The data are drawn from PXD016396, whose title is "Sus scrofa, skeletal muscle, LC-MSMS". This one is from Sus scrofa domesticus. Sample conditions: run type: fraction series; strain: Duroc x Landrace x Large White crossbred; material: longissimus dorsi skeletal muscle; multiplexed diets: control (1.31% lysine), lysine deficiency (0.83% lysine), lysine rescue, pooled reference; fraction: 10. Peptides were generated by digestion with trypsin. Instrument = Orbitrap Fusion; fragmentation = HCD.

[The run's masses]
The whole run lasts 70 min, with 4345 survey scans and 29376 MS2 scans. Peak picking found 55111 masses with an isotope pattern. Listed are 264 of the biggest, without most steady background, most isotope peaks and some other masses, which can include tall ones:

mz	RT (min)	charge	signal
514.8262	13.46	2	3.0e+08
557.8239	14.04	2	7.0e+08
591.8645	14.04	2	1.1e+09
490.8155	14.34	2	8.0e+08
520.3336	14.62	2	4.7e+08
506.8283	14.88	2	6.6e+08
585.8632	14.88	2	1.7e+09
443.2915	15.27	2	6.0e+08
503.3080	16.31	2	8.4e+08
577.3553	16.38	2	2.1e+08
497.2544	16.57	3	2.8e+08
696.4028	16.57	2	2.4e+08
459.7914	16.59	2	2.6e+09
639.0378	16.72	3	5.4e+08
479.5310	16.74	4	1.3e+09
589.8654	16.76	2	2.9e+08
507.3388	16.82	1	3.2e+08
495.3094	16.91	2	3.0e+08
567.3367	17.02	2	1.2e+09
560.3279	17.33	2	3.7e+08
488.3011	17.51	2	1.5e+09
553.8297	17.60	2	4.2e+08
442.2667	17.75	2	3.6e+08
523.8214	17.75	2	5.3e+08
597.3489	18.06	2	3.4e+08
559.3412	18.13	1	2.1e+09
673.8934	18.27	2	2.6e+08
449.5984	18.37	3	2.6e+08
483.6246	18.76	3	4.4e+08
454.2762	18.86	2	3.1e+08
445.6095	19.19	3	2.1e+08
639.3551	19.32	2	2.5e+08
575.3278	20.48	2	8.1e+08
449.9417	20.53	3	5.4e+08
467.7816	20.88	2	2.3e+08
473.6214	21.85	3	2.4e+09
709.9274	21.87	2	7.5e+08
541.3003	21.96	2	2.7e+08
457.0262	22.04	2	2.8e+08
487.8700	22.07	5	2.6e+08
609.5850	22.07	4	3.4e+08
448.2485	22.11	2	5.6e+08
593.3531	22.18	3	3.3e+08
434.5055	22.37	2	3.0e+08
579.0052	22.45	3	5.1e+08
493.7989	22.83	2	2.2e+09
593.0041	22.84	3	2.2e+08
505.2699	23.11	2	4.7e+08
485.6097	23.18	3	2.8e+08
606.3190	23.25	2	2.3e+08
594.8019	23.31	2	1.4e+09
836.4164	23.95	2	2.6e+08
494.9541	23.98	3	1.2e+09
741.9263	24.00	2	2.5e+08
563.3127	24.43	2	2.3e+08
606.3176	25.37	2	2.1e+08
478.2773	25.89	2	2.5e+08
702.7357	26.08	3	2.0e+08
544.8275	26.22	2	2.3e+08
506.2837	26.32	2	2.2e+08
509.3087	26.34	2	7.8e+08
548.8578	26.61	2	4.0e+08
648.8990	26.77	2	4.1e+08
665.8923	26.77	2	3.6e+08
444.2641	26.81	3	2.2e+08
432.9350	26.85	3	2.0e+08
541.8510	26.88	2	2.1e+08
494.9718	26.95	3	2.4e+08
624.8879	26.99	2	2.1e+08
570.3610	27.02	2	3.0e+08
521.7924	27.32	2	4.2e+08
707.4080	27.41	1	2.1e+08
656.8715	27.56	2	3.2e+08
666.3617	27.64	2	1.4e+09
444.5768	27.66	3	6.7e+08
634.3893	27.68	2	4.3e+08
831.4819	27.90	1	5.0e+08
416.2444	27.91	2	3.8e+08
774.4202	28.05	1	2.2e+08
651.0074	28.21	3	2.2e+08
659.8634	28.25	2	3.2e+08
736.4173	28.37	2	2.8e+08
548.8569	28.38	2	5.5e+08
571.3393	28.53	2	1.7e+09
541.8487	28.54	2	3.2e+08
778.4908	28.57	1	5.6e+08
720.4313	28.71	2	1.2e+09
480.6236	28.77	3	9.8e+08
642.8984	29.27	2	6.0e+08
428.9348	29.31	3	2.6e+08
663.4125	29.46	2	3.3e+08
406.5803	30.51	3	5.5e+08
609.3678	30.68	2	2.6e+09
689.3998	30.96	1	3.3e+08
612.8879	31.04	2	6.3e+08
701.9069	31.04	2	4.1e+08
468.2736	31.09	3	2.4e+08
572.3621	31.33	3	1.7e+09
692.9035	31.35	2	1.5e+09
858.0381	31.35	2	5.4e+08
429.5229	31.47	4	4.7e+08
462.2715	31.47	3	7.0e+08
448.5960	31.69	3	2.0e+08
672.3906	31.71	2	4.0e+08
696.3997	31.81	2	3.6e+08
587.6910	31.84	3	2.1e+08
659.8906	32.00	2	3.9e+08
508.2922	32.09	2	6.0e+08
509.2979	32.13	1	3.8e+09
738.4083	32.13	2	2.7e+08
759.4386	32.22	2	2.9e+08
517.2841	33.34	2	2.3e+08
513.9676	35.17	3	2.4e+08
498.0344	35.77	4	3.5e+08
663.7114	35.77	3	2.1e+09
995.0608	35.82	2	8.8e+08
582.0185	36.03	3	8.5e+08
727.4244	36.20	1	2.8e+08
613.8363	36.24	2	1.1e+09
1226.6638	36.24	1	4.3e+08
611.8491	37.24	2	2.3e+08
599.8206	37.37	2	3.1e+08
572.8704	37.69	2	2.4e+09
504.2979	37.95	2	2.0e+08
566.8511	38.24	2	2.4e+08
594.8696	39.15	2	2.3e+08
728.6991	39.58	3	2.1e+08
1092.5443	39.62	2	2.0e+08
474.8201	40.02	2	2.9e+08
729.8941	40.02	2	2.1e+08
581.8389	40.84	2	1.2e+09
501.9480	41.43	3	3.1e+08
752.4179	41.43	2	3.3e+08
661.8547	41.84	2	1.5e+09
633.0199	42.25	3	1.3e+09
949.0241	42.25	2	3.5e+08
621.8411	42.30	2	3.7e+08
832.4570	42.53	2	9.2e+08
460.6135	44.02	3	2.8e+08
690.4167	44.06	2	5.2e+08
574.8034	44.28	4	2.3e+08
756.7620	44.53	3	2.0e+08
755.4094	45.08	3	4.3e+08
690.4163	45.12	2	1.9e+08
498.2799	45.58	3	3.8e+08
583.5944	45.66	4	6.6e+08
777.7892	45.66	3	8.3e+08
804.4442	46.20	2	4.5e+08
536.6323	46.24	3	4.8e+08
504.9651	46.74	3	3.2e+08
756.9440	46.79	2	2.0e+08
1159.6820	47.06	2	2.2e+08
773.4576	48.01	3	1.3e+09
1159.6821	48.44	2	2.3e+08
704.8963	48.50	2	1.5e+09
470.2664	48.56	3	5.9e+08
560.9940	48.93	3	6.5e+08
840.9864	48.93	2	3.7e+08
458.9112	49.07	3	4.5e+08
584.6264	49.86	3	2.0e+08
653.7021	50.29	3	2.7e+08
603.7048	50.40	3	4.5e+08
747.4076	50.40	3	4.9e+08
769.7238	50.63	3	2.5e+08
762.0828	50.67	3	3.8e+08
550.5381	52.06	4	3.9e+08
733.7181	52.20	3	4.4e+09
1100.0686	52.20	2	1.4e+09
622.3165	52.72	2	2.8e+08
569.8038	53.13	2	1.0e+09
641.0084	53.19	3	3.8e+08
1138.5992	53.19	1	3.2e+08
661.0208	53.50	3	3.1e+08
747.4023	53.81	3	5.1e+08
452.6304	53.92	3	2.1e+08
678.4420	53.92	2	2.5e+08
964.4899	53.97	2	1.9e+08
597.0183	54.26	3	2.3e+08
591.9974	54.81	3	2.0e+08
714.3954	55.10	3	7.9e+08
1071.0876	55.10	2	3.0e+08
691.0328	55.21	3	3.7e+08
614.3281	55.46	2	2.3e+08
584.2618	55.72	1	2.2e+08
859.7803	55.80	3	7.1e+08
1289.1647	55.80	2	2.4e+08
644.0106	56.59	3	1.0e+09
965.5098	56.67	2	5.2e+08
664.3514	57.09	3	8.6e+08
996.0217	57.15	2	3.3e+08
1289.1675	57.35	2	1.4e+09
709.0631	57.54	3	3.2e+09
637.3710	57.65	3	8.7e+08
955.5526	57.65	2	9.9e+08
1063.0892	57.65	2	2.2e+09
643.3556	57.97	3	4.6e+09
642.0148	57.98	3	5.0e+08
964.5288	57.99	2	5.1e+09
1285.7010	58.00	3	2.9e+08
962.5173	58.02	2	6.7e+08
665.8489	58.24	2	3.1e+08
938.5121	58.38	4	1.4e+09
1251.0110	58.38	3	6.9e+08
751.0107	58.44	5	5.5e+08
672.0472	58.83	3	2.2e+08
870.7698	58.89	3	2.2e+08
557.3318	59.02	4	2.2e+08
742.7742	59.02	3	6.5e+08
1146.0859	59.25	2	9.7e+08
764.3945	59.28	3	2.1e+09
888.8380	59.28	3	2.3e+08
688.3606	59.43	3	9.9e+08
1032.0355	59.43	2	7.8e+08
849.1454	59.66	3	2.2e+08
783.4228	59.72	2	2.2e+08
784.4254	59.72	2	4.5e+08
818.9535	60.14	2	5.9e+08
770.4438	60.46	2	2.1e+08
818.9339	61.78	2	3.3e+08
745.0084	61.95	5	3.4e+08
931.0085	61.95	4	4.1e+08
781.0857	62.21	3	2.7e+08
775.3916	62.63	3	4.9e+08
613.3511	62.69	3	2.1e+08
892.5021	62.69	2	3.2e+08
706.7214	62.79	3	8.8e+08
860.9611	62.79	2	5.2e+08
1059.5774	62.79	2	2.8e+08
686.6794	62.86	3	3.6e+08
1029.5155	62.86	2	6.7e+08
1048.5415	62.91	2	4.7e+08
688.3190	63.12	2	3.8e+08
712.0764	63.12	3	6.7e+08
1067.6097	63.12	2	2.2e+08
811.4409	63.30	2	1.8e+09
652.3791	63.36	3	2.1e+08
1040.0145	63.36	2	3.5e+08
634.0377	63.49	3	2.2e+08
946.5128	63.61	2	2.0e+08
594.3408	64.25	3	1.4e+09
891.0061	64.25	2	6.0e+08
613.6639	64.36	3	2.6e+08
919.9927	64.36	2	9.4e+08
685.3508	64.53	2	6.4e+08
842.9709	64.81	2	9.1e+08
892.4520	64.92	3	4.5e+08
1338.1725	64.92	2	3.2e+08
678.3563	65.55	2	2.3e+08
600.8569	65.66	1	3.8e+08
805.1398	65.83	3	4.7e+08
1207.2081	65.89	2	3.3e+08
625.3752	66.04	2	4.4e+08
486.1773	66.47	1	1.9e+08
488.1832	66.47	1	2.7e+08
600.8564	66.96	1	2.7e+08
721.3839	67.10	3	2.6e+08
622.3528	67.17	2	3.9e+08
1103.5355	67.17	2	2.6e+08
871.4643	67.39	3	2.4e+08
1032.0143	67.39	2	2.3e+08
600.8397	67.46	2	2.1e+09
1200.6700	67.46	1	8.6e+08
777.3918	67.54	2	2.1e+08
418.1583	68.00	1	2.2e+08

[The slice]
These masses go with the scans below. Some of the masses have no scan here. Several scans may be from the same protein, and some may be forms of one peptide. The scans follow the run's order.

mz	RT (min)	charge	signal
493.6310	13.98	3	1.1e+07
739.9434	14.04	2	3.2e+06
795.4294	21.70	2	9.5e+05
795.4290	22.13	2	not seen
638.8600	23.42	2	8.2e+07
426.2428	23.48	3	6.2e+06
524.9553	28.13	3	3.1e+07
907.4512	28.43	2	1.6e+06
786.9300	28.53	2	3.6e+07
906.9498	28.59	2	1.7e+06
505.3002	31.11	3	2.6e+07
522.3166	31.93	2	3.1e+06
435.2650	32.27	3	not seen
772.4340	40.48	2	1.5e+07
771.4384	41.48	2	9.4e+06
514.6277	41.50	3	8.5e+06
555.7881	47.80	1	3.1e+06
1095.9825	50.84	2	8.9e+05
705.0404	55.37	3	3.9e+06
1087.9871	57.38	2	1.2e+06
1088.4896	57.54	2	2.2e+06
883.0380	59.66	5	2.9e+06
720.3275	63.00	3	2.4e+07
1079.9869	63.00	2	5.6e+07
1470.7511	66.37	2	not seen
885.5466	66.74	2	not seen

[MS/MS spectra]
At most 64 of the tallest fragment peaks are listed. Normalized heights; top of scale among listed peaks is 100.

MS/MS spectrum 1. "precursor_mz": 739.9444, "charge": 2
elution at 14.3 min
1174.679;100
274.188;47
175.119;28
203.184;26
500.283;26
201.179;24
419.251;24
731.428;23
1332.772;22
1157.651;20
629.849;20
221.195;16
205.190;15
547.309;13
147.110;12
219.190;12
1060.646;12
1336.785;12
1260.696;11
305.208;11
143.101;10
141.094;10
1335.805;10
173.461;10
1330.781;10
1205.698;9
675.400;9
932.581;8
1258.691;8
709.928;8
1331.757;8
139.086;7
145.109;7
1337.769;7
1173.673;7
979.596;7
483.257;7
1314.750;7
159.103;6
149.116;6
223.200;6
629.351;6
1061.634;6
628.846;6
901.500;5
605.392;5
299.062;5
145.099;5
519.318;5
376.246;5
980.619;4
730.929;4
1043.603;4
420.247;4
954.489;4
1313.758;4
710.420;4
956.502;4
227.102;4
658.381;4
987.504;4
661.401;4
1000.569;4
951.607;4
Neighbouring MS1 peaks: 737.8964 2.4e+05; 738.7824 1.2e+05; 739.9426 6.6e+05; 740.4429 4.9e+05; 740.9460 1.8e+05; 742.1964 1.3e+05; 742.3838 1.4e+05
Best hit: [iTRAQ8plex]-NQK[iTRAQ8plex]PEVR - good
Ions assigned:
m/z 175.119: y1
m/z 274.188: y2
m/z 500.283: y4
m/z 932.581: y5
m/z 1060.646: y6
m/z 419.251: b1
m/z 547.309: b2
m/z 979.596: b3
m/z 1205.698: b5
m/z 483.257: y4-NH3
m/z 1043.603: y6-NH3
m/z 519.318: a2
m/z 951.607: a3
m/z 730.929: p-H2O 2+
m/z 731.428: p-NH3 2+

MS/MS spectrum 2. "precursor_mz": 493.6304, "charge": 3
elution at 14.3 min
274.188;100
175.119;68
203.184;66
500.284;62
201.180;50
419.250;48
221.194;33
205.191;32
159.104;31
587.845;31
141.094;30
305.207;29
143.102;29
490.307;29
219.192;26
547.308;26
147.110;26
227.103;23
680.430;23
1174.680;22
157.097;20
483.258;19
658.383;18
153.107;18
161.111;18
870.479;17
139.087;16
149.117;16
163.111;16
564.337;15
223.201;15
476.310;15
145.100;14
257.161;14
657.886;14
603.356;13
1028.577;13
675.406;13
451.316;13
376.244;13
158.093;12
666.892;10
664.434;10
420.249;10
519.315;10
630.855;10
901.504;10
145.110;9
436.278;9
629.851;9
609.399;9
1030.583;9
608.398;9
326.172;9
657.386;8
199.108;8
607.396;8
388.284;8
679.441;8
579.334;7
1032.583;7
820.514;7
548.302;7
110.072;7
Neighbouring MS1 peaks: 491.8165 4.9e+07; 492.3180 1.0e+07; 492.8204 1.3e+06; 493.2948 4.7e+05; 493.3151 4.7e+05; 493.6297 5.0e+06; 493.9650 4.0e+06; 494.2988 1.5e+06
The same neutral mass as scan 1, in a different charge state and at about the same time. The peaks in common include that scan's b1, b2, y1, y2 and y4.
Best hit: [iTRAQ8plex]-NQK[iTRAQ8plex]PEVR - firm
Ions assigned:
m/z 175.119: y1
m/z 274.188: y2
m/z 500.284: y4
m/z 419.250: b1
m/z 547.308: b2
m/z 490.307: b3 2+
m/z 603.356: b5 2+
m/z 158.093: y1-NH3
m/z 257.161: y2-NH3
m/z 483.258: y4-NH3
m/z 519.315: a2
m/z 326.172: internal PEV

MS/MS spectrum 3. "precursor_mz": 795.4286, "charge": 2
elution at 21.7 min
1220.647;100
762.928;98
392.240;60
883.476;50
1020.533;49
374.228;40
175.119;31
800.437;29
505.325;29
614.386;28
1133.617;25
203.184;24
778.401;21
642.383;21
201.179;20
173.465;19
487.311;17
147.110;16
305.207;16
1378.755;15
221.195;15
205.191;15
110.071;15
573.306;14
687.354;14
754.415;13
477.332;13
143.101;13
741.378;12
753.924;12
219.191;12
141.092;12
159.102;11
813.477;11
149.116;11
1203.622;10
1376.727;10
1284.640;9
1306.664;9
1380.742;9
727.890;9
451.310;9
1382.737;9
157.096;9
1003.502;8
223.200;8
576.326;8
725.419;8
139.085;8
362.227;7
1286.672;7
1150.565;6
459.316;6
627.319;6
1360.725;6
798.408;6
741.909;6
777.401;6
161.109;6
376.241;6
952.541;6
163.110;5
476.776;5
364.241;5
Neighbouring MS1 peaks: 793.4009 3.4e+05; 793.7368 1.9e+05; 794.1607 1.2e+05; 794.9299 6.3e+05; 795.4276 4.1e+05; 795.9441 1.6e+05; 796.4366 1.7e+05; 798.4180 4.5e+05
Best hit: [iTRAQ8plex]-SLHM[Oxidation]LNAQAQR isolated at M+1 - firm
Ions assigned:
m/z 175.119: y1
m/z 573.306: y5
m/z 687.354: y6
m/z 800.437: y7
m/z 392.240: b1
m/z 505.325: b2
m/z 642.383: b3
m/z 1286.672: b9
m/z 1133.617: y10-CH4SO
m/z 487.311: b2-H2O
m/z 725.419: b4-CH4SO
m/z 952.541: b6-CH4SO
m/z 364.241: a1
m/z 477.332: a2
m/z 614.386: a3
m/z 762.928: p-CH4SO 2+
m/z 110.071: imm. H

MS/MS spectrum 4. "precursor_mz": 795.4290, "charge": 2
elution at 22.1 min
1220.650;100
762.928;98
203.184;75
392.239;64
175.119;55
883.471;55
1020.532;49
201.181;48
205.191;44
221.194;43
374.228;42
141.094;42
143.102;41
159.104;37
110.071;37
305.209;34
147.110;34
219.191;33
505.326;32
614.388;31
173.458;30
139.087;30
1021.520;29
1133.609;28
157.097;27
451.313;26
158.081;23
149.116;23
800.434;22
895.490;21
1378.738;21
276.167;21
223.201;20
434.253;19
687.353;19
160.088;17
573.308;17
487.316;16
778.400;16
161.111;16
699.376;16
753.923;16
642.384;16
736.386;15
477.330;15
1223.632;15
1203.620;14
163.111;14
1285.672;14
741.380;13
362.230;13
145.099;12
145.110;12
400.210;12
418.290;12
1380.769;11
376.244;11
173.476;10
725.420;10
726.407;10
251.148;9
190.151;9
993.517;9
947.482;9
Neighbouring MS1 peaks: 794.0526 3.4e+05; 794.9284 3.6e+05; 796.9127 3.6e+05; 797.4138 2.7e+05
Best hit: [iTRAQ8plex]-SLHM[Oxidation]LNAQAQR isolated at M+1 - firm
Ions assigned:
m/z 175.119: y1
m/z 573.308: y5
m/z 687.353: y6
m/z 800.434: y7
m/z 947.482: y8
m/z 392.239: b1
m/z 505.326: b2
m/z 642.384: b3
m/z 883.471: y8-CH4SO
m/z 1020.532: y9-CH4SO
m/z 1133.609: y10-CH4SO
m/z 487.316: b2-H2O
m/z 725.420: b4-CH4SO
m/z 477.330: a2
m/z 614.388: a3
m/z 762.928: p-CH4SO 2+
m/z 110.071: imm. H
m/z 305.209: intact tag

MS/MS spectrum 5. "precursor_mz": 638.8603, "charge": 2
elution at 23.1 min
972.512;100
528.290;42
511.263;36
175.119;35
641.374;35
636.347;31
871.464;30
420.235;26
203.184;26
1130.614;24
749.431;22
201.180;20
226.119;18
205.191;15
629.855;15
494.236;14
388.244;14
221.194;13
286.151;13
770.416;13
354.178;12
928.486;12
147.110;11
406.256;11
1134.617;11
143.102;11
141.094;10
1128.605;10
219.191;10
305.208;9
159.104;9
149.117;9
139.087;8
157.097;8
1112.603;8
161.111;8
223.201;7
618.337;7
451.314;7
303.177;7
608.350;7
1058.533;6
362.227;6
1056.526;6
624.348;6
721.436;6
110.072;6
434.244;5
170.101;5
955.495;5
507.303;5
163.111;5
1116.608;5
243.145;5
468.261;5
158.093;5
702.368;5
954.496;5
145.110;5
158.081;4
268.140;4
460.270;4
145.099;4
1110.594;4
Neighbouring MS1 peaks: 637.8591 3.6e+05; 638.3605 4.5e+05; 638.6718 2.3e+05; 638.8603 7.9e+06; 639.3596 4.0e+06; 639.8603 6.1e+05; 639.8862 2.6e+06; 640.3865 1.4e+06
Best hit: [iTRAQ8plex]-TTELPQQR - firm
Ions assigned:
m/z 175.119: y1
m/z 303.177: y2
m/z 528.290: y4
m/z 641.374: y5
m/z 770.416: y6
m/z 871.464: y7
m/z 406.256: b1
m/z 507.303: b2
m/z 636.347: b3
m/z 749.431: b4
m/z 158.093: y1-NH3
m/z 286.151: y2-NH3
m/z 511.263: y4-NH3
m/z 624.348: y5-NH3
m/z 618.337: b3-H2O
m/z 608.350: a3
m/z 721.436: a4
m/z 629.855: p-H2O 2+
m/z 354.178: internal PQQ

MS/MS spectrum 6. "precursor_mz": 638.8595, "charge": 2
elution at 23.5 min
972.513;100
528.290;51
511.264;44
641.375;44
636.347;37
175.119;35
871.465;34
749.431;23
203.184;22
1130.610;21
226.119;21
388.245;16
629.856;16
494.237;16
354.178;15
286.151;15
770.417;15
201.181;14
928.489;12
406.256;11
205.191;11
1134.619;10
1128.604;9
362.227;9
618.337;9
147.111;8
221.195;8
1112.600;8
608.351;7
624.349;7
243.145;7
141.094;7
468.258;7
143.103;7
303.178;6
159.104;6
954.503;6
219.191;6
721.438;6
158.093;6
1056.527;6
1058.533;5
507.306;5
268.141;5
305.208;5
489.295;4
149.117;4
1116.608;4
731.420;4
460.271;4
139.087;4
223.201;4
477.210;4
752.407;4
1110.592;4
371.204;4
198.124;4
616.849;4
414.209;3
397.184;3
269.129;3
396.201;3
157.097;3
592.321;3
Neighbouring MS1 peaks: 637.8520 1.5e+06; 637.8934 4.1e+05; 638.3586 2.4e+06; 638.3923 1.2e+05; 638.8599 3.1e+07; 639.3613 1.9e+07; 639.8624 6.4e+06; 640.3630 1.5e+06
The same precursor as scan 5 and at about the same time. Recurring here: that scan's b3, b4, y1, y2, y4, y5, y6 and y7.
Best hit: [iTRAQ8plex]-TTELPQQR - firm
Ions assigned:
m/z 175.119: y1
m/z 303.178: y2
m/z 528.290: y4
m/z 641.375: y5
m/z 770.417: y6
m/z 871.465: y7
m/z 507.306: b2
m/z 636.347: b3
m/z 749.431: b4
m/z 158.093: y1-NH3
m/z 286.151: y2-NH3
m/z 414.209: y3-NH3
m/z 511.264: y4-NH3
m/z 624.349: y5-NH3
m/z 752.407: y6-H2O
m/z 489.295: b2-H2O
m/z 618.337: b3-H2O
m/z 731.420: b4-H2O
m/z 608.351: a3
m/z 721.438: a4
m/z 629.856: p-H2O 2+
m/z 198.124: internal PQ-CO
m/z 226.119: internal PQ
m/z 354.178: internal PQQ

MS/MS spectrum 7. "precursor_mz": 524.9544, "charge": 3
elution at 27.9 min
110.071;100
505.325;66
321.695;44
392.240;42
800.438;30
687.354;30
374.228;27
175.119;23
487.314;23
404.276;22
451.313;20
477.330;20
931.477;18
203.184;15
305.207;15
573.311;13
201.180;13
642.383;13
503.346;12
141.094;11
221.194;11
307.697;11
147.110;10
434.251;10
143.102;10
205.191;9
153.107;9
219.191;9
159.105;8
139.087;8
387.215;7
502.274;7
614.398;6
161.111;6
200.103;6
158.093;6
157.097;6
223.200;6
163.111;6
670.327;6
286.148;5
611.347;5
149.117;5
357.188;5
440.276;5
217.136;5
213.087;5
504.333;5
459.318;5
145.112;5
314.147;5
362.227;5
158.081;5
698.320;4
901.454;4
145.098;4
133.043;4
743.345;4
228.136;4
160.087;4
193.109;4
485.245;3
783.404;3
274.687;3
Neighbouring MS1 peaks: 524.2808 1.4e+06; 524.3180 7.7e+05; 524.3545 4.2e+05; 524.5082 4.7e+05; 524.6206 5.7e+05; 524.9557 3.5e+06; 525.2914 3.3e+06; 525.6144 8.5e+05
Best hit: [iTRAQ8plex]-SLHMLNAQAQR - firm
Ions assigned:
m/z 175.119: y1
m/z 502.274: y4
m/z 573.311: y5
m/z 687.354: y6
m/z 800.438: y7
m/z 931.477: y8
m/z 392.240: b1
m/z 505.325: b2
m/z 642.383: b3
m/z 321.695: b3 2+
m/z 387.215: b4 2+
m/z 158.093: y1-NH3
m/z 286.148: y2-NH3
m/z 357.188: y3-NH3
m/z 485.245: y4-NH3
m/z 670.327: y6-NH3
m/z 783.404: y7-NH3
m/z 487.314: b2-H2O
m/z 477.330: a2
m/z 614.398: a3
m/z 200.103: internal AQ
m/z 228.136: internal LN
m/z 314.147: internal NAQ
m/z 110.071: imm. H

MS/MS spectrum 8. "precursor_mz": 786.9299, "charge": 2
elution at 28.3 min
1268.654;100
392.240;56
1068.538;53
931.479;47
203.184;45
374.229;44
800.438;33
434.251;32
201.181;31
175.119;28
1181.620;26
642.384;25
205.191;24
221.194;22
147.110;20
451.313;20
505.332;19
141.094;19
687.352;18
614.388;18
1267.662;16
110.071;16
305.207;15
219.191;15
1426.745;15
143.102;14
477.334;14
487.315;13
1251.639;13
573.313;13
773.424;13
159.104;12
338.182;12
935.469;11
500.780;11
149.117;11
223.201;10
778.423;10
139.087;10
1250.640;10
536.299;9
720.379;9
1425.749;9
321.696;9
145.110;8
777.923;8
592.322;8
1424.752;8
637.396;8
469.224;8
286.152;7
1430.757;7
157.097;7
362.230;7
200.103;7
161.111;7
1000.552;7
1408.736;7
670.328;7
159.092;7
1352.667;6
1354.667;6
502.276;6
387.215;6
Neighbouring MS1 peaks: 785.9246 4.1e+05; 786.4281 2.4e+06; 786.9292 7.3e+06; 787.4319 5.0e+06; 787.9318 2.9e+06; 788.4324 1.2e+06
Same neutral mass as scan 7, at another charge and at about the same time. Recurring here: that scan's b2, b3, y1, y4, y5, y6, y7 and y8.
Best hit: [iTRAQ8plex]-SLHMLNAQAQR - firm
Ions assigned:
m/z 175.119: y1
m/z 502.276: y4
m/z 573.313: y5
m/z 687.352: y6
m/z 800.438: y7
m/z 931.479: y8
m/z 1068.538: y9
m/z 1181.620: y10
m/z 392.240: b1
m/z 505.332: b2
m/z 642.384: b3
m/z 773.424: b4
m/z 1000.552: b6
m/z 500.780: b6 2+
m/z 536.299: b7 2+
m/z 286.152: y2-NH3
m/z 670.328: y6-NH3
m/z 487.315: b2-H2O
m/z 477.334: a2
m/z 614.388: a3
m/z 777.923: p-H2O 2+
m/z 778.423: p-NH3 2+
m/z 200.103: internal AQ
m/z 110.071: imm. H

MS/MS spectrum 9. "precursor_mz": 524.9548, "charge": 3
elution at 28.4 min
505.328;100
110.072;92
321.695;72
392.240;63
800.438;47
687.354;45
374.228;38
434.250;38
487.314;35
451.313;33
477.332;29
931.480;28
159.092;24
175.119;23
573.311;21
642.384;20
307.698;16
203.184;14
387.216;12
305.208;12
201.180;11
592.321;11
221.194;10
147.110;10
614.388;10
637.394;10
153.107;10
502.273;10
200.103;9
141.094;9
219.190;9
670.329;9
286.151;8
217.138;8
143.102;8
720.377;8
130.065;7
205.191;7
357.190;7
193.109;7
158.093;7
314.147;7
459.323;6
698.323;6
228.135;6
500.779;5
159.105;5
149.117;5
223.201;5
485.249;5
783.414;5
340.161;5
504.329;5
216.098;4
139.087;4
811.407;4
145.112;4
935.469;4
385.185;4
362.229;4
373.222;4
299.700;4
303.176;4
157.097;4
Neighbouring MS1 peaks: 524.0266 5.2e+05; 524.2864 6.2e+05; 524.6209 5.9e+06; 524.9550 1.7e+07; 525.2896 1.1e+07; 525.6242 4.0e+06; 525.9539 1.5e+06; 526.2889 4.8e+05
The same precursor as scan 7 and at about the same time. Shared peaks include that scan's b3 2+, b4 2+, y1, y4, y5, y6, y7 and y8.
Best hit: [iTRAQ8plex]-SLHMLNAQAQR - firm
Ions assigned:
m/z 175.119: y1
m/z 303.176: y2
m/z 502.273: y4
m/z 573.311: y5
m/z 687.354: y6
m/z 800.438: y7
m/z 931.480: y8
m/z 392.240: b1
m/z 505.328: b2
m/z 642.384: b3
m/z 321.695: b3 2+
m/z 387.216: b4 2+
m/z 500.779: b6 2+
m/z 158.093: y1-NH3
m/z 286.151: y2-NH3
m/z 357.190: y3-NH3
m/z 485.249: y4-NH3
m/z 670.329: y6-NH3
m/z 783.414: y7-NH3
m/z 487.314: b2-H2O
m/z 477.332: a2
m/z 614.388: a3
m/z 200.103: internal AQ
m/z 228.135: internal LN
m/z 314.147: internal NAQ
m/z 385.185: internal NAQA
m/z 110.072: imm. H

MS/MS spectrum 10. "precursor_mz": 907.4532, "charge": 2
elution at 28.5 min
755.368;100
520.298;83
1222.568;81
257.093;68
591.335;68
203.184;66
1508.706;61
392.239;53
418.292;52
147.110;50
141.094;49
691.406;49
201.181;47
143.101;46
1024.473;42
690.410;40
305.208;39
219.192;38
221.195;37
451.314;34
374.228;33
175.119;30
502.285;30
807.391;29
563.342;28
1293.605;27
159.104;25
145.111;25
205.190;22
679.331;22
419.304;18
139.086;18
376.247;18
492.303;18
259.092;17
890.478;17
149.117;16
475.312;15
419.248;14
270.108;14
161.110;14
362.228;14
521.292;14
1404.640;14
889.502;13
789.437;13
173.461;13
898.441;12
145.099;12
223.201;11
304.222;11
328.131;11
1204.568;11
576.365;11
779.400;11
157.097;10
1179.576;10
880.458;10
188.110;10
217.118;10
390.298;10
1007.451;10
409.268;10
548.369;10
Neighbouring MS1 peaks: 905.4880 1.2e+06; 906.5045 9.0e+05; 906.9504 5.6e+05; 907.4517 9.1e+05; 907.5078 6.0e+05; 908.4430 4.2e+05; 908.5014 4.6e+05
Best hit: [iTRAQ8plex]-SQAPTPGDAYSTASR isolated at M+1 - good
Ions assigned:
m/z 175.119: y1
m/z 755.368: y7
m/z 1024.473: y10
m/z 1222.568: y12
m/z 1293.605: y13
m/z 392.239: b1
m/z 520.298: b2
m/z 591.335: b3
m/z 789.437: b5
m/z 1007.451: y10-NH3
m/z 1204.568: y12-H2O
m/z 1404.640: y14-NH3
m/z 502.285: b2-H2O
m/z 492.303: a2
m/z 563.342: a3
m/z 898.441: p-NH3 2+
m/z 270.108: internal PGD

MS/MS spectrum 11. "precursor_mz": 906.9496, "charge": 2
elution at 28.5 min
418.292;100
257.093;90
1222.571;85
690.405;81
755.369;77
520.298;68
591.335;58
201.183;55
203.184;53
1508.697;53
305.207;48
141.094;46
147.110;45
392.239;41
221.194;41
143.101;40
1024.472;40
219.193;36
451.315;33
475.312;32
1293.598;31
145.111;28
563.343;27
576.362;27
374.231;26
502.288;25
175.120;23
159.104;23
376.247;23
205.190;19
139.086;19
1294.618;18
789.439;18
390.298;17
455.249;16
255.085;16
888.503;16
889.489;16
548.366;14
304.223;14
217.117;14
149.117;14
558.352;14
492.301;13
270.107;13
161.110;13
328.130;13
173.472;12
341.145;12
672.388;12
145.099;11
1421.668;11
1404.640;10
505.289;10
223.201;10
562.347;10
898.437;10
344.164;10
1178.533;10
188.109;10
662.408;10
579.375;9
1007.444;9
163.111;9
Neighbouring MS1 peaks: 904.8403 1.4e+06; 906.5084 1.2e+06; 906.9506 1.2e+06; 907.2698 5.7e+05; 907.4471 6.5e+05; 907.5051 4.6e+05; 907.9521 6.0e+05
Best hit: [iTRAQ8plex]-SQAPTPGDAYSTASR - good
Ions assigned:
m/z 175.120: y1
m/z 755.369: y7
m/z 1024.472: y10
m/z 1222.571: y12
m/z 1293.598: y13
m/z 1421.668: y14
m/z 392.239: b1
m/z 520.298: b2
m/z 591.335: b3
m/z 789.439: b5
m/z 1007.444: y10-NH3
m/z 1404.640: y14-NH3
m/z 502.288: b2-H2O
m/z 492.301: a2
m/z 563.343: a3
m/z 898.437: p-NH3 2+
m/z 270.107: internal PGD
m/z 341.145: internal PGDA

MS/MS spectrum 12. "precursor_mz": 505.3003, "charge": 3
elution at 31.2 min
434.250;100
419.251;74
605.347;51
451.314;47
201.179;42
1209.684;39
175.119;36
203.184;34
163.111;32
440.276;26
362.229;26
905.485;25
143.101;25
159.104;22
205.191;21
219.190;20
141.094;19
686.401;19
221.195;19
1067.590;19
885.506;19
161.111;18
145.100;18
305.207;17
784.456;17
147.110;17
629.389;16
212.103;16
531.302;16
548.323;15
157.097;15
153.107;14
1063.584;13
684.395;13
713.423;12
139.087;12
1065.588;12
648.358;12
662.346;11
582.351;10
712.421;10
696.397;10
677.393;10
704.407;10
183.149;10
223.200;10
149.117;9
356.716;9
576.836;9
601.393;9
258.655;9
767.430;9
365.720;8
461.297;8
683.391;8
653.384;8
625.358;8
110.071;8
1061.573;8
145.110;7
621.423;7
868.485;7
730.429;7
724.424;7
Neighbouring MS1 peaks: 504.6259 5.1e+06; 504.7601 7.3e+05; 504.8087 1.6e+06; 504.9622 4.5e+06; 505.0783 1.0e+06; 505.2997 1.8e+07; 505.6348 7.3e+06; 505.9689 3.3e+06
Best hit: [iTRAQ8plex]-NPLGAAGGRAGLR - tentative
Ions assigned:
m/z 175.119: y1
m/z 548.323: y12 2+
m/z 419.251: b1
m/z 629.389: b3
m/z 686.401: b4
m/z 885.506: b7
m/z 868.485: b7-NH3
m/z 576.836: b10-NH3 2+
m/z 1209.684: b11-NH3
m/z 605.347: b11-NH3 2+
m/z 601.393: a3

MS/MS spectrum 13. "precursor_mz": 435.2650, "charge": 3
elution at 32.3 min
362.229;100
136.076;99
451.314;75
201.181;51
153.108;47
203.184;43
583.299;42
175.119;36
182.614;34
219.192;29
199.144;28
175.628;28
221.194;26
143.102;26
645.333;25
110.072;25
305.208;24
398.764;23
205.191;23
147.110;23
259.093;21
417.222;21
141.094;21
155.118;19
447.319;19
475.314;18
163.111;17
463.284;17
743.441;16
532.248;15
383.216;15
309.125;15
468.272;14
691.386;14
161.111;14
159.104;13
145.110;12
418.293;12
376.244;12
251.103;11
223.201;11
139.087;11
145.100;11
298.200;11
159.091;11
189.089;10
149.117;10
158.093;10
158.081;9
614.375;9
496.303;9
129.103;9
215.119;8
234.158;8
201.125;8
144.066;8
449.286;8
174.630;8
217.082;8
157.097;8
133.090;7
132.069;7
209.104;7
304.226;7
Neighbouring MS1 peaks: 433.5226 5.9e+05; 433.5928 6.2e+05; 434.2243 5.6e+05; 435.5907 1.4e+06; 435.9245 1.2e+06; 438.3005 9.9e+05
Best hit: unidentified

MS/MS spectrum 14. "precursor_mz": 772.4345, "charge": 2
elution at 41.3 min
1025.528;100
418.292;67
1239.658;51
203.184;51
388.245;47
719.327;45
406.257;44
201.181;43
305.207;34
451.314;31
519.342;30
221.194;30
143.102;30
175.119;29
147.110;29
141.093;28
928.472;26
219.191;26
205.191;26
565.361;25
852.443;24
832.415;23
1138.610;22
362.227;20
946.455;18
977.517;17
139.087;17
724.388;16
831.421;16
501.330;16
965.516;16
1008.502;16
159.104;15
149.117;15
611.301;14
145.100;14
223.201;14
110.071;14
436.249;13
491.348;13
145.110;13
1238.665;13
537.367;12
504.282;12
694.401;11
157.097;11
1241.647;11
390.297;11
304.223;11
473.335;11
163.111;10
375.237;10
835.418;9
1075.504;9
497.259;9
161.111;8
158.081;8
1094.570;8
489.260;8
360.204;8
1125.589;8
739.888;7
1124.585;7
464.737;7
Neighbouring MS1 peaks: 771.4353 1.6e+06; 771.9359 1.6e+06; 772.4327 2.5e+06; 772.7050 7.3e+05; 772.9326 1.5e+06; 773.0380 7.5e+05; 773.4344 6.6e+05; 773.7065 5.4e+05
Best hit: [iTRAQ8plex]-LFPADNEK[iTRAQ8plex] isolated at M+2 - speculative
Ions assigned:
m/z 451.314: y1
m/z 694.401: y3
m/z 977.517: y6
m/z 489.260: y6 2+
m/z 1124.585: y7
m/z 418.292: b1
m/z 565.361: b2
m/z 390.297: a1
m/z 537.367: a2
m/z 1125.589: y7 isotope

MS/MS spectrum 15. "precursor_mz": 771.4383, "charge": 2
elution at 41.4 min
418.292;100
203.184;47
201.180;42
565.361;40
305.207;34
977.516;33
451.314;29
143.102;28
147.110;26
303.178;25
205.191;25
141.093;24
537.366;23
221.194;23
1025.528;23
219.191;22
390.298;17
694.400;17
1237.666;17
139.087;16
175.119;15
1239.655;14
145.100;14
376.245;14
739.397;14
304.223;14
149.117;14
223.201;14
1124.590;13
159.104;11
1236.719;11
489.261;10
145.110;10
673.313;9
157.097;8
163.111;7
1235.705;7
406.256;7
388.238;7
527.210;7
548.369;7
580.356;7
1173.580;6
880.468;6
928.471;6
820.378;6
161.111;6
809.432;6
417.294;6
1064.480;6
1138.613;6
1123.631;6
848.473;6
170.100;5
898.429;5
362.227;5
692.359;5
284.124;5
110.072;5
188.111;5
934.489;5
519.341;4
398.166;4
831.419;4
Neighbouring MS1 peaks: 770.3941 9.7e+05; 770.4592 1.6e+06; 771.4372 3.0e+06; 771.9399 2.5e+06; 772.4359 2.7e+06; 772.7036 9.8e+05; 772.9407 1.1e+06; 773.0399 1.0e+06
Best hit: [iTRAQ8plex]-LFPADNEK[iTRAQ8plex] - firm
Ions assigned:
m/z 451.314: y1
m/z 580.356: y2
m/z 694.400: y3
m/z 809.432: y4
m/z 880.468: y5
m/z 977.516: y6
m/z 489.261: y6 2+
m/z 1124.590: y7
m/z 418.292: b1
m/z 565.361: b2
m/z 848.473: b5
m/z 390.298: a1
m/z 537.366: a2
m/z 284.124: internal PAD
m/z 398.166: internal PADN
m/z 527.210: internal PADNE

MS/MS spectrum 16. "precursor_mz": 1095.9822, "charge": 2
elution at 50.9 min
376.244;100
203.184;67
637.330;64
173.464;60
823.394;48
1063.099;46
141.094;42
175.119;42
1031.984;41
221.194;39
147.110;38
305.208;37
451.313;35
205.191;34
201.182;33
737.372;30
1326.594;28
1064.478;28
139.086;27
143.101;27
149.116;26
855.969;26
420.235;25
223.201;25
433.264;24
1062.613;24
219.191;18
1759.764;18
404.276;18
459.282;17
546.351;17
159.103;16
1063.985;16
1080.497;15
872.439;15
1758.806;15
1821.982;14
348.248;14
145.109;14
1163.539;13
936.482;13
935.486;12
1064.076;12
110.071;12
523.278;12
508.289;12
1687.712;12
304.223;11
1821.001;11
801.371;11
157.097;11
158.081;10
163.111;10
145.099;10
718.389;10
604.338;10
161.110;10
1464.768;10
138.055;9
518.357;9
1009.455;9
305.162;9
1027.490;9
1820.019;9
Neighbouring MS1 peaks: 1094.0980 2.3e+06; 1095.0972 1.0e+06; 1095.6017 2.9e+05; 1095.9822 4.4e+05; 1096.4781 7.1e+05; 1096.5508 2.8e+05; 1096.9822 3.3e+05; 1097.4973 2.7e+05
Best hit: [iTRAQ8plex]-AM[Oxidation]YDYM[Oxidation]AADADEVSFR - firm
Ions assigned:
m/z 175.119: y1
m/z 508.289: y4
m/z 637.330: y5
m/z 823.394: y7
m/z 1009.455: y9
m/z 1080.497: y10
m/z 376.244: b1
m/z 523.278: b2
m/z 801.371: b4
m/z 305.162: y2-NH3
m/z 1163.539: y11-CH4SO
m/z 1326.594: y12-CH4SO
m/z 737.372: b4-CH4SO
m/z 348.248: a1
m/z 1063.985: p-CH4SO 2+
m/z 1064.478: p-CH4SO 2+ isotope

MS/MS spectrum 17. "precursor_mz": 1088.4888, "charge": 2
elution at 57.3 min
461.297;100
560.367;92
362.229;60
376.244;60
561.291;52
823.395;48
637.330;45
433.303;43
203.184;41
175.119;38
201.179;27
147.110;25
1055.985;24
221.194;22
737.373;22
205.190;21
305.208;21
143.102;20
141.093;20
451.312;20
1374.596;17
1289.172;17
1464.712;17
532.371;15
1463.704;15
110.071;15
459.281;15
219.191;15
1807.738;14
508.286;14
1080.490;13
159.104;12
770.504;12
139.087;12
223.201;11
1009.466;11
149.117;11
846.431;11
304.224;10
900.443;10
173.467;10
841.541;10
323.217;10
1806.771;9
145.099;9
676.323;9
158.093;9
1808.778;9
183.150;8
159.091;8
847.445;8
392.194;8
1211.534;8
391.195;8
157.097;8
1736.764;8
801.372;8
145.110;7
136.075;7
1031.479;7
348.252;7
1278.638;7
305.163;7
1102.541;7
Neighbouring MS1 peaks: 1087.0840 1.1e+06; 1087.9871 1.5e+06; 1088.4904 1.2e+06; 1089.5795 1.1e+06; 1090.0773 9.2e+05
Best hit: [iTRAQ8plex]-AM[Oxidation]YDYMAADADEVSFR isolated at M+1 - firm
Ions assigned:
m/z 175.119: y1
m/z 508.286: y4
m/z 637.330: y5
m/z 823.395: y7
m/z 1009.466: y9
m/z 1080.490: y10
m/z 1211.534: y11
m/z 1374.596: y12
m/z 376.244: b1
m/z 801.372: b4
m/z 158.093: y1-NH3
m/z 305.163: y2-NH3
m/z 392.194: y3-NH3
m/z 737.373: b4-CH4SO
m/z 900.443: b5-CH4SO
m/z 1031.479: b6-CH4SO
m/z 348.252: a1
m/z 1055.985: p-CH4SO 2+
m/z 136.075: imm. Y

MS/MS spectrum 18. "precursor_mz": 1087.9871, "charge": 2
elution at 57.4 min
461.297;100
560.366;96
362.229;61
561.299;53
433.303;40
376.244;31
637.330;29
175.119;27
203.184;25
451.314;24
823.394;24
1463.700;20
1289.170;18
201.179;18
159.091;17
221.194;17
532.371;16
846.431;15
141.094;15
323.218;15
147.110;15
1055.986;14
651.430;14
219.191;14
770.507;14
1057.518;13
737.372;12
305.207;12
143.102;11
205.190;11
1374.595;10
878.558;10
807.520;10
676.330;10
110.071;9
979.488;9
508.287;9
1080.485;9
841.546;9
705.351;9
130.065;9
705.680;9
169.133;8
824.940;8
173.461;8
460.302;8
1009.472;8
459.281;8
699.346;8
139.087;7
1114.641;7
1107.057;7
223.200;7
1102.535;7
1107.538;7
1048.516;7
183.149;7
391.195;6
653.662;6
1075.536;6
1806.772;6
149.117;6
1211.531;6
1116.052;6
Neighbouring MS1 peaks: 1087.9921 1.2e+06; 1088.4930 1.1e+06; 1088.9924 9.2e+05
Relative to scan 16, this peptide measures about 15.99 Da lighter. Recurring here: scan 16's b1, y1, y4, y5, y7, y9 and y10.
Best hit: [iTRAQ8plex]-AM[Oxidation]YDYMAADADEVSFR - good
Ions assigned:
m/z 175.119: y1
m/z 508.287: y4
m/z 637.330: y5
m/z 823.394: y7
m/z 1009.472: y9
m/z 1080.485: y10
m/z 1211.531: y11
m/z 1374.595: y12
m/z 376.244: b1
m/z 737.372: b4-CH4SO
m/z 1055.986: p-CH4SO 2+

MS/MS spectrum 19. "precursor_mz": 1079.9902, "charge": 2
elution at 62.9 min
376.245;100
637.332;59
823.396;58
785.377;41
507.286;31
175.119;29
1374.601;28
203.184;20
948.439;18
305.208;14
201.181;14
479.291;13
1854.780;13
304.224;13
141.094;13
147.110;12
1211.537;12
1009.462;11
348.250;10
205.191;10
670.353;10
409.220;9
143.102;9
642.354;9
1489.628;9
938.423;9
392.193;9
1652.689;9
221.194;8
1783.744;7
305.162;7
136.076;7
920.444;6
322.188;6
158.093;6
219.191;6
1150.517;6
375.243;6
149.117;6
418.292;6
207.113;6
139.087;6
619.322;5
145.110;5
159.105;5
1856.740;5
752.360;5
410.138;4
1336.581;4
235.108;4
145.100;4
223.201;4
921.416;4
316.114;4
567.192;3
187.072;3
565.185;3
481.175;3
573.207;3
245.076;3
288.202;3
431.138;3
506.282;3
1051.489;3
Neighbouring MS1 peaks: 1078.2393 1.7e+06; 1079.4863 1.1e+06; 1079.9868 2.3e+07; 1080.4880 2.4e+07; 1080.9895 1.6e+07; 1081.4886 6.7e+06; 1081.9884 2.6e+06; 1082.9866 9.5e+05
Compared with scan 18, the neutral mass is about 15.99 Da lighter. The peaks in common include that scan's b1, y1, y5, y7, y9, y11 and y12.
Best hit: [iTRAQ8plex]-AMYDYMAADADEVSFR - firm
Ions assigned:
m/z 175.119: y1
m/z 322.188: y2
m/z 409.220: y3
m/z 637.332: y5
m/z 752.360: y6
m/z 823.396: y7
m/z 938.423: y8
m/z 1009.462: y9
m/z 1211.537: y11
m/z 1374.601: y12
m/z 1489.628: y13
m/z 1652.689: y14
m/z 1783.744: y15
m/z 376.245: b1
m/z 507.286: b2
m/z 670.353: b3
m/z 785.377: b4
m/z 948.439: b5
m/z 1150.517: b7
m/z 1336.581: b9
m/z 158.093: y1-NH3
m/z 305.162: y2-NH3
m/z 392.193: y3-NH3
m/z 619.322: y5-H2O
m/z 348.250: a1
m/z 479.291: a2
m/z 642.354: a3
m/z 920.444: a5
m/z 187.072: internal AD
m/z 207.113: internal SF-CO
m/z 235.108: internal SF
m/z 245.076: internal DE
m/z 316.114: internal ADE
m/z 410.138: internal MYD
m/z 431.138: internal DADE
m/z 481.175: internal DYMA
m/z 136.076: imm. Y

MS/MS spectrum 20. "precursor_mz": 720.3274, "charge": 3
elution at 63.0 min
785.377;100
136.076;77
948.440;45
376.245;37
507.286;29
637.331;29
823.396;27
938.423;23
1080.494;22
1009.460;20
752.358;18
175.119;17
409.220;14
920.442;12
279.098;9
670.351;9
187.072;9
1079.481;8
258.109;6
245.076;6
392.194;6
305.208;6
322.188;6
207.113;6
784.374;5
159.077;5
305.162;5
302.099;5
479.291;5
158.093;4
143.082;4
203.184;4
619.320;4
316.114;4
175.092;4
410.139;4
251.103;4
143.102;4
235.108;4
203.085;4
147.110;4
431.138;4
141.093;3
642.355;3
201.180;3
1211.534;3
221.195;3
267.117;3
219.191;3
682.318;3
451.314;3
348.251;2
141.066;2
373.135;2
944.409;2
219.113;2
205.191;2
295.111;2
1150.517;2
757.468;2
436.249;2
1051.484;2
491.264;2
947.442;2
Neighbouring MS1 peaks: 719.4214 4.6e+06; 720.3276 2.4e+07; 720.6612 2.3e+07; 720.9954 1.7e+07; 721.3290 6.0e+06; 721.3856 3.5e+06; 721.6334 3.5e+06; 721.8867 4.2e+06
The same neutral mass as scan 19, at another charge and at about the same time. Recurring here: scan 19's y2, y3, y5, y6, y7, y8, y9 and y11.
Best hit: [iTRAQ8plex]-AMYDYMAADADEVSFR - firm
Ions assigned:
m/z 175.119: y1
m/z 322.188: y2
m/z 409.220: y3
m/z 637.331: y5
m/z 752.358: y6
m/z 823.396: y7
m/z 938.423: y8
m/z 1009.460: y9
m/z 1080.494: y10
m/z 1211.534: y11
m/z 376.245: b1
m/z 507.286: b2
m/z 670.351: b3
m/z 785.377: b4
m/z 948.440: b5
m/z 1079.481: b6
m/z 1150.517: b7
m/z 158.093: y1-NH3
m/z 305.162: y2-NH3
m/z 392.194: y3-NH3
m/z 491.264: y4-NH3
m/z 619.320: y5-H2O
m/z 348.251: a1
m/z 479.291: a2
m/z 642.355: a3
m/z 920.442: a5
m/z 1051.484: a6
m/z 143.082: internal AA
m/z 159.077: internal AD-CO
m/z 187.072: internal AD
m/z 203.085: internal MA
m/z 207.113: internal SF-CO
m/z 235.108: internal SF
m/z 245.076: internal DE
m/z 251.103: internal YD-CO
m/z 258.109: internal AAD
m/z 267.117: internal MY-CO
m/z 279.098: internal YD
m/z 295.111: internal MY
m/z 302.099: internal DAD
m/z 316.114: internal ADE
m/z 373.135: internal ADAD
m/z 410.139: internal MYD
m/z 431.138: internal DADE
m/z 136.076: imm. Y

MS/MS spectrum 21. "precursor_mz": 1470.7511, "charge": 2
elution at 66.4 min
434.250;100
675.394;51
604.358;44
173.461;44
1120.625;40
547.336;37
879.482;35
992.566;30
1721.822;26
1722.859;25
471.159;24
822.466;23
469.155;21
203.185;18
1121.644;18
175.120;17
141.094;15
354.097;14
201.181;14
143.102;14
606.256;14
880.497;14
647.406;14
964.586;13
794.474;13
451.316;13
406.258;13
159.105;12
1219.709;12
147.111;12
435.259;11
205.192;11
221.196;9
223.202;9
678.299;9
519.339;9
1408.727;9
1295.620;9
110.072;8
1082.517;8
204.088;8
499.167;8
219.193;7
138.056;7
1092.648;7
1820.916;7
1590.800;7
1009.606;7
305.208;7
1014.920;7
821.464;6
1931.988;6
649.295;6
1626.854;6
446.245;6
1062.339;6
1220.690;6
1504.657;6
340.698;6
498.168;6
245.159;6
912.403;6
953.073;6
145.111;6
Best hit: [iTRAQ8plex]-ELGAFGLQVPSELGGVGLC[Carbamidomethyl]NTQYAR - firm
Ions assigned:
m/z 175.120: y1
m/z 912.403: y7
m/z 1082.517: y9
m/z 1295.620: y12
m/z 1408.727: y13
m/z 1721.822: y16
m/z 1820.916: y17
m/z 434.250: b1
m/z 547.336: b2
m/z 604.358: b3
m/z 675.394: b4
m/z 822.466: b5
m/z 879.482: b6
m/z 992.566: b7
m/z 1120.625: b8
m/z 1219.709: b9
m/z 406.258: a1
m/z 519.339: a2
m/z 647.406: a4
m/z 794.474: a5

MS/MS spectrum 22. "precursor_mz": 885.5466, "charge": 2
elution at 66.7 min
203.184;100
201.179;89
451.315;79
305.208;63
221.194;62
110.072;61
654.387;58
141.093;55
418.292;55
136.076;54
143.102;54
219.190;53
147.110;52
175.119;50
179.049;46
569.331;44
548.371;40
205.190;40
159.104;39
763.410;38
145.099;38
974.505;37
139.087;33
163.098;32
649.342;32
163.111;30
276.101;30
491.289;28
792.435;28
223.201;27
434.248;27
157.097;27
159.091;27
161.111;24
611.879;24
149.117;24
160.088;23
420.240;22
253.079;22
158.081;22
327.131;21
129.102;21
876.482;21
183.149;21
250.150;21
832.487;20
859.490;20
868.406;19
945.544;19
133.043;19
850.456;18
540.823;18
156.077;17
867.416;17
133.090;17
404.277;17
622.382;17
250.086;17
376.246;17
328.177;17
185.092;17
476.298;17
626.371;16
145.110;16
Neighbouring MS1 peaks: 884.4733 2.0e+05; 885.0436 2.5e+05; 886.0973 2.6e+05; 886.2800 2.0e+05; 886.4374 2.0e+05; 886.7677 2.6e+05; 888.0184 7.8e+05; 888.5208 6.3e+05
Best hit: none found

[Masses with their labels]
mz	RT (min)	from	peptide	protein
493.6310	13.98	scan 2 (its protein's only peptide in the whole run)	[iTRAQ8plex]-NQK[iTRAQ8plex]PEVR	RPL24 (rests on one peptide)
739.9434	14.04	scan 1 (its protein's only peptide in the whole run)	[iTRAQ8plex]-NQK[iTRAQ8plex]PEVR	RPL24 (rests on one peptide)
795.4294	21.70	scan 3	[iTRAQ8plex]-SLHM[Oxidation]LNAQAQR isolated at M+1	Nebulin isoform 3 (A0A481BBQ7)
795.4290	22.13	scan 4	[iTRAQ8plex]-SLHM[Oxidation]LNAQAQR isolated at M+1	Nebulin isoform 3 (A0A481BBQ7)
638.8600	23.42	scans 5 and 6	[iTRAQ8plex]-TTELPQQR	Nebulin isoform 3 (A0A481BBQ7)
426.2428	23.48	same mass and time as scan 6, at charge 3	[iTRAQ8plex]-TTELPQQR	Nebulin isoform 3 (A0A481BBQ7)
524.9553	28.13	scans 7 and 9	[iTRAQ8plex]-SLHMLNAQAQR	Nebulin isoform 3 (A0A481BBQ7)
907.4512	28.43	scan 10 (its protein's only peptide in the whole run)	[iTRAQ8plex]-SQAPTPGDAYSTASR isolated at M+1	FETUB (rests on one peptide)
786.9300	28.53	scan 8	[iTRAQ8plex]-SLHMLNAQAQR	Nebulin isoform 3 (A0A481BBQ7)
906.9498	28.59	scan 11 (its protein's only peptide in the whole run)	[iTRAQ8plex]-SQAPTPGDAYSTASR	FETUB (rests on one peptide)
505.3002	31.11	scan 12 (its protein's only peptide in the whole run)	[iTRAQ8plex]-NPLGAAGGRAGLR (only a guess)	BMP7, if the peptide is right (rests on one peptide)
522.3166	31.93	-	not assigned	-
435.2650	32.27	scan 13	not assigned	-
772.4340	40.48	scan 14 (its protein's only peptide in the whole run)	[iTRAQ8plex]-LFPADNEK[iTRAQ8plex] isolated at M+2 (only a guess)	Acetyltransferase component of pyruvate dehydrogenase complex (A0A8D2A4H4), if the peptide is right (rests on one peptide)
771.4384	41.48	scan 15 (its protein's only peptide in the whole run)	[iTRAQ8plex]-LFPADNEK[iTRAQ8plex]	Acetyltransferase component of pyruvate dehydrogenase complex (A0A8D2A4H4) (rests on one peptide)
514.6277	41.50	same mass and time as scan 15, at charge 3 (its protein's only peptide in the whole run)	[iTRAQ8plex]-LFPADNEK[iTRAQ8plex]	Acetyltransferase component of pyruvate dehydrogenase complex (A0A8D2A4H4) (rests on one peptide)
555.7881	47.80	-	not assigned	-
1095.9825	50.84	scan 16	[iTRAQ8plex]-AM[Oxidation]YDYM[Oxidation]AADADEVSFR	Nebulin isoform 3 (A0A481BBQ7)
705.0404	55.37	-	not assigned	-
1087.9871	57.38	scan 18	[iTRAQ8plex]-AM[Oxidation]YDYMAADADEVSFR	Nebulin isoform 3 (A0A481BBQ7)
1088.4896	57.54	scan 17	[iTRAQ8plex]-AM[Oxidation]YDYMAADADEVSFR isolated at M+1	Nebulin isoform 3 (A0A481BBQ7)
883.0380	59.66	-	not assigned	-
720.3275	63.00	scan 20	[iTRAQ8plex]-AMYDYMAADADEVSFR	Nebulin isoform 3 (A0A481BBQ7)
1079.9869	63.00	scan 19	[iTRAQ8plex]-AMYDYMAADADEVSFR	Nebulin isoform 3 (A0A481BBQ7)
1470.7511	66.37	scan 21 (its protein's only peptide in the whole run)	[iTRAQ8plex]-ELGAFGLQVPSELGGVGLC[Carbamidomethyl]NTQYAR	ACADVL (rests on one peptide)
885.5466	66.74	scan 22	not assigned	-

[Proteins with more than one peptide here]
- Scans 3, 4, 5, 6, 7, 8, 9, 16, 17, 18, 19 and 20: 3 peptides of Nebulin isoform 3 (A0A481BBQ7). These scans cover residues 6557-6567, 6618-6625 and 6652-6667 of its 6704 residues.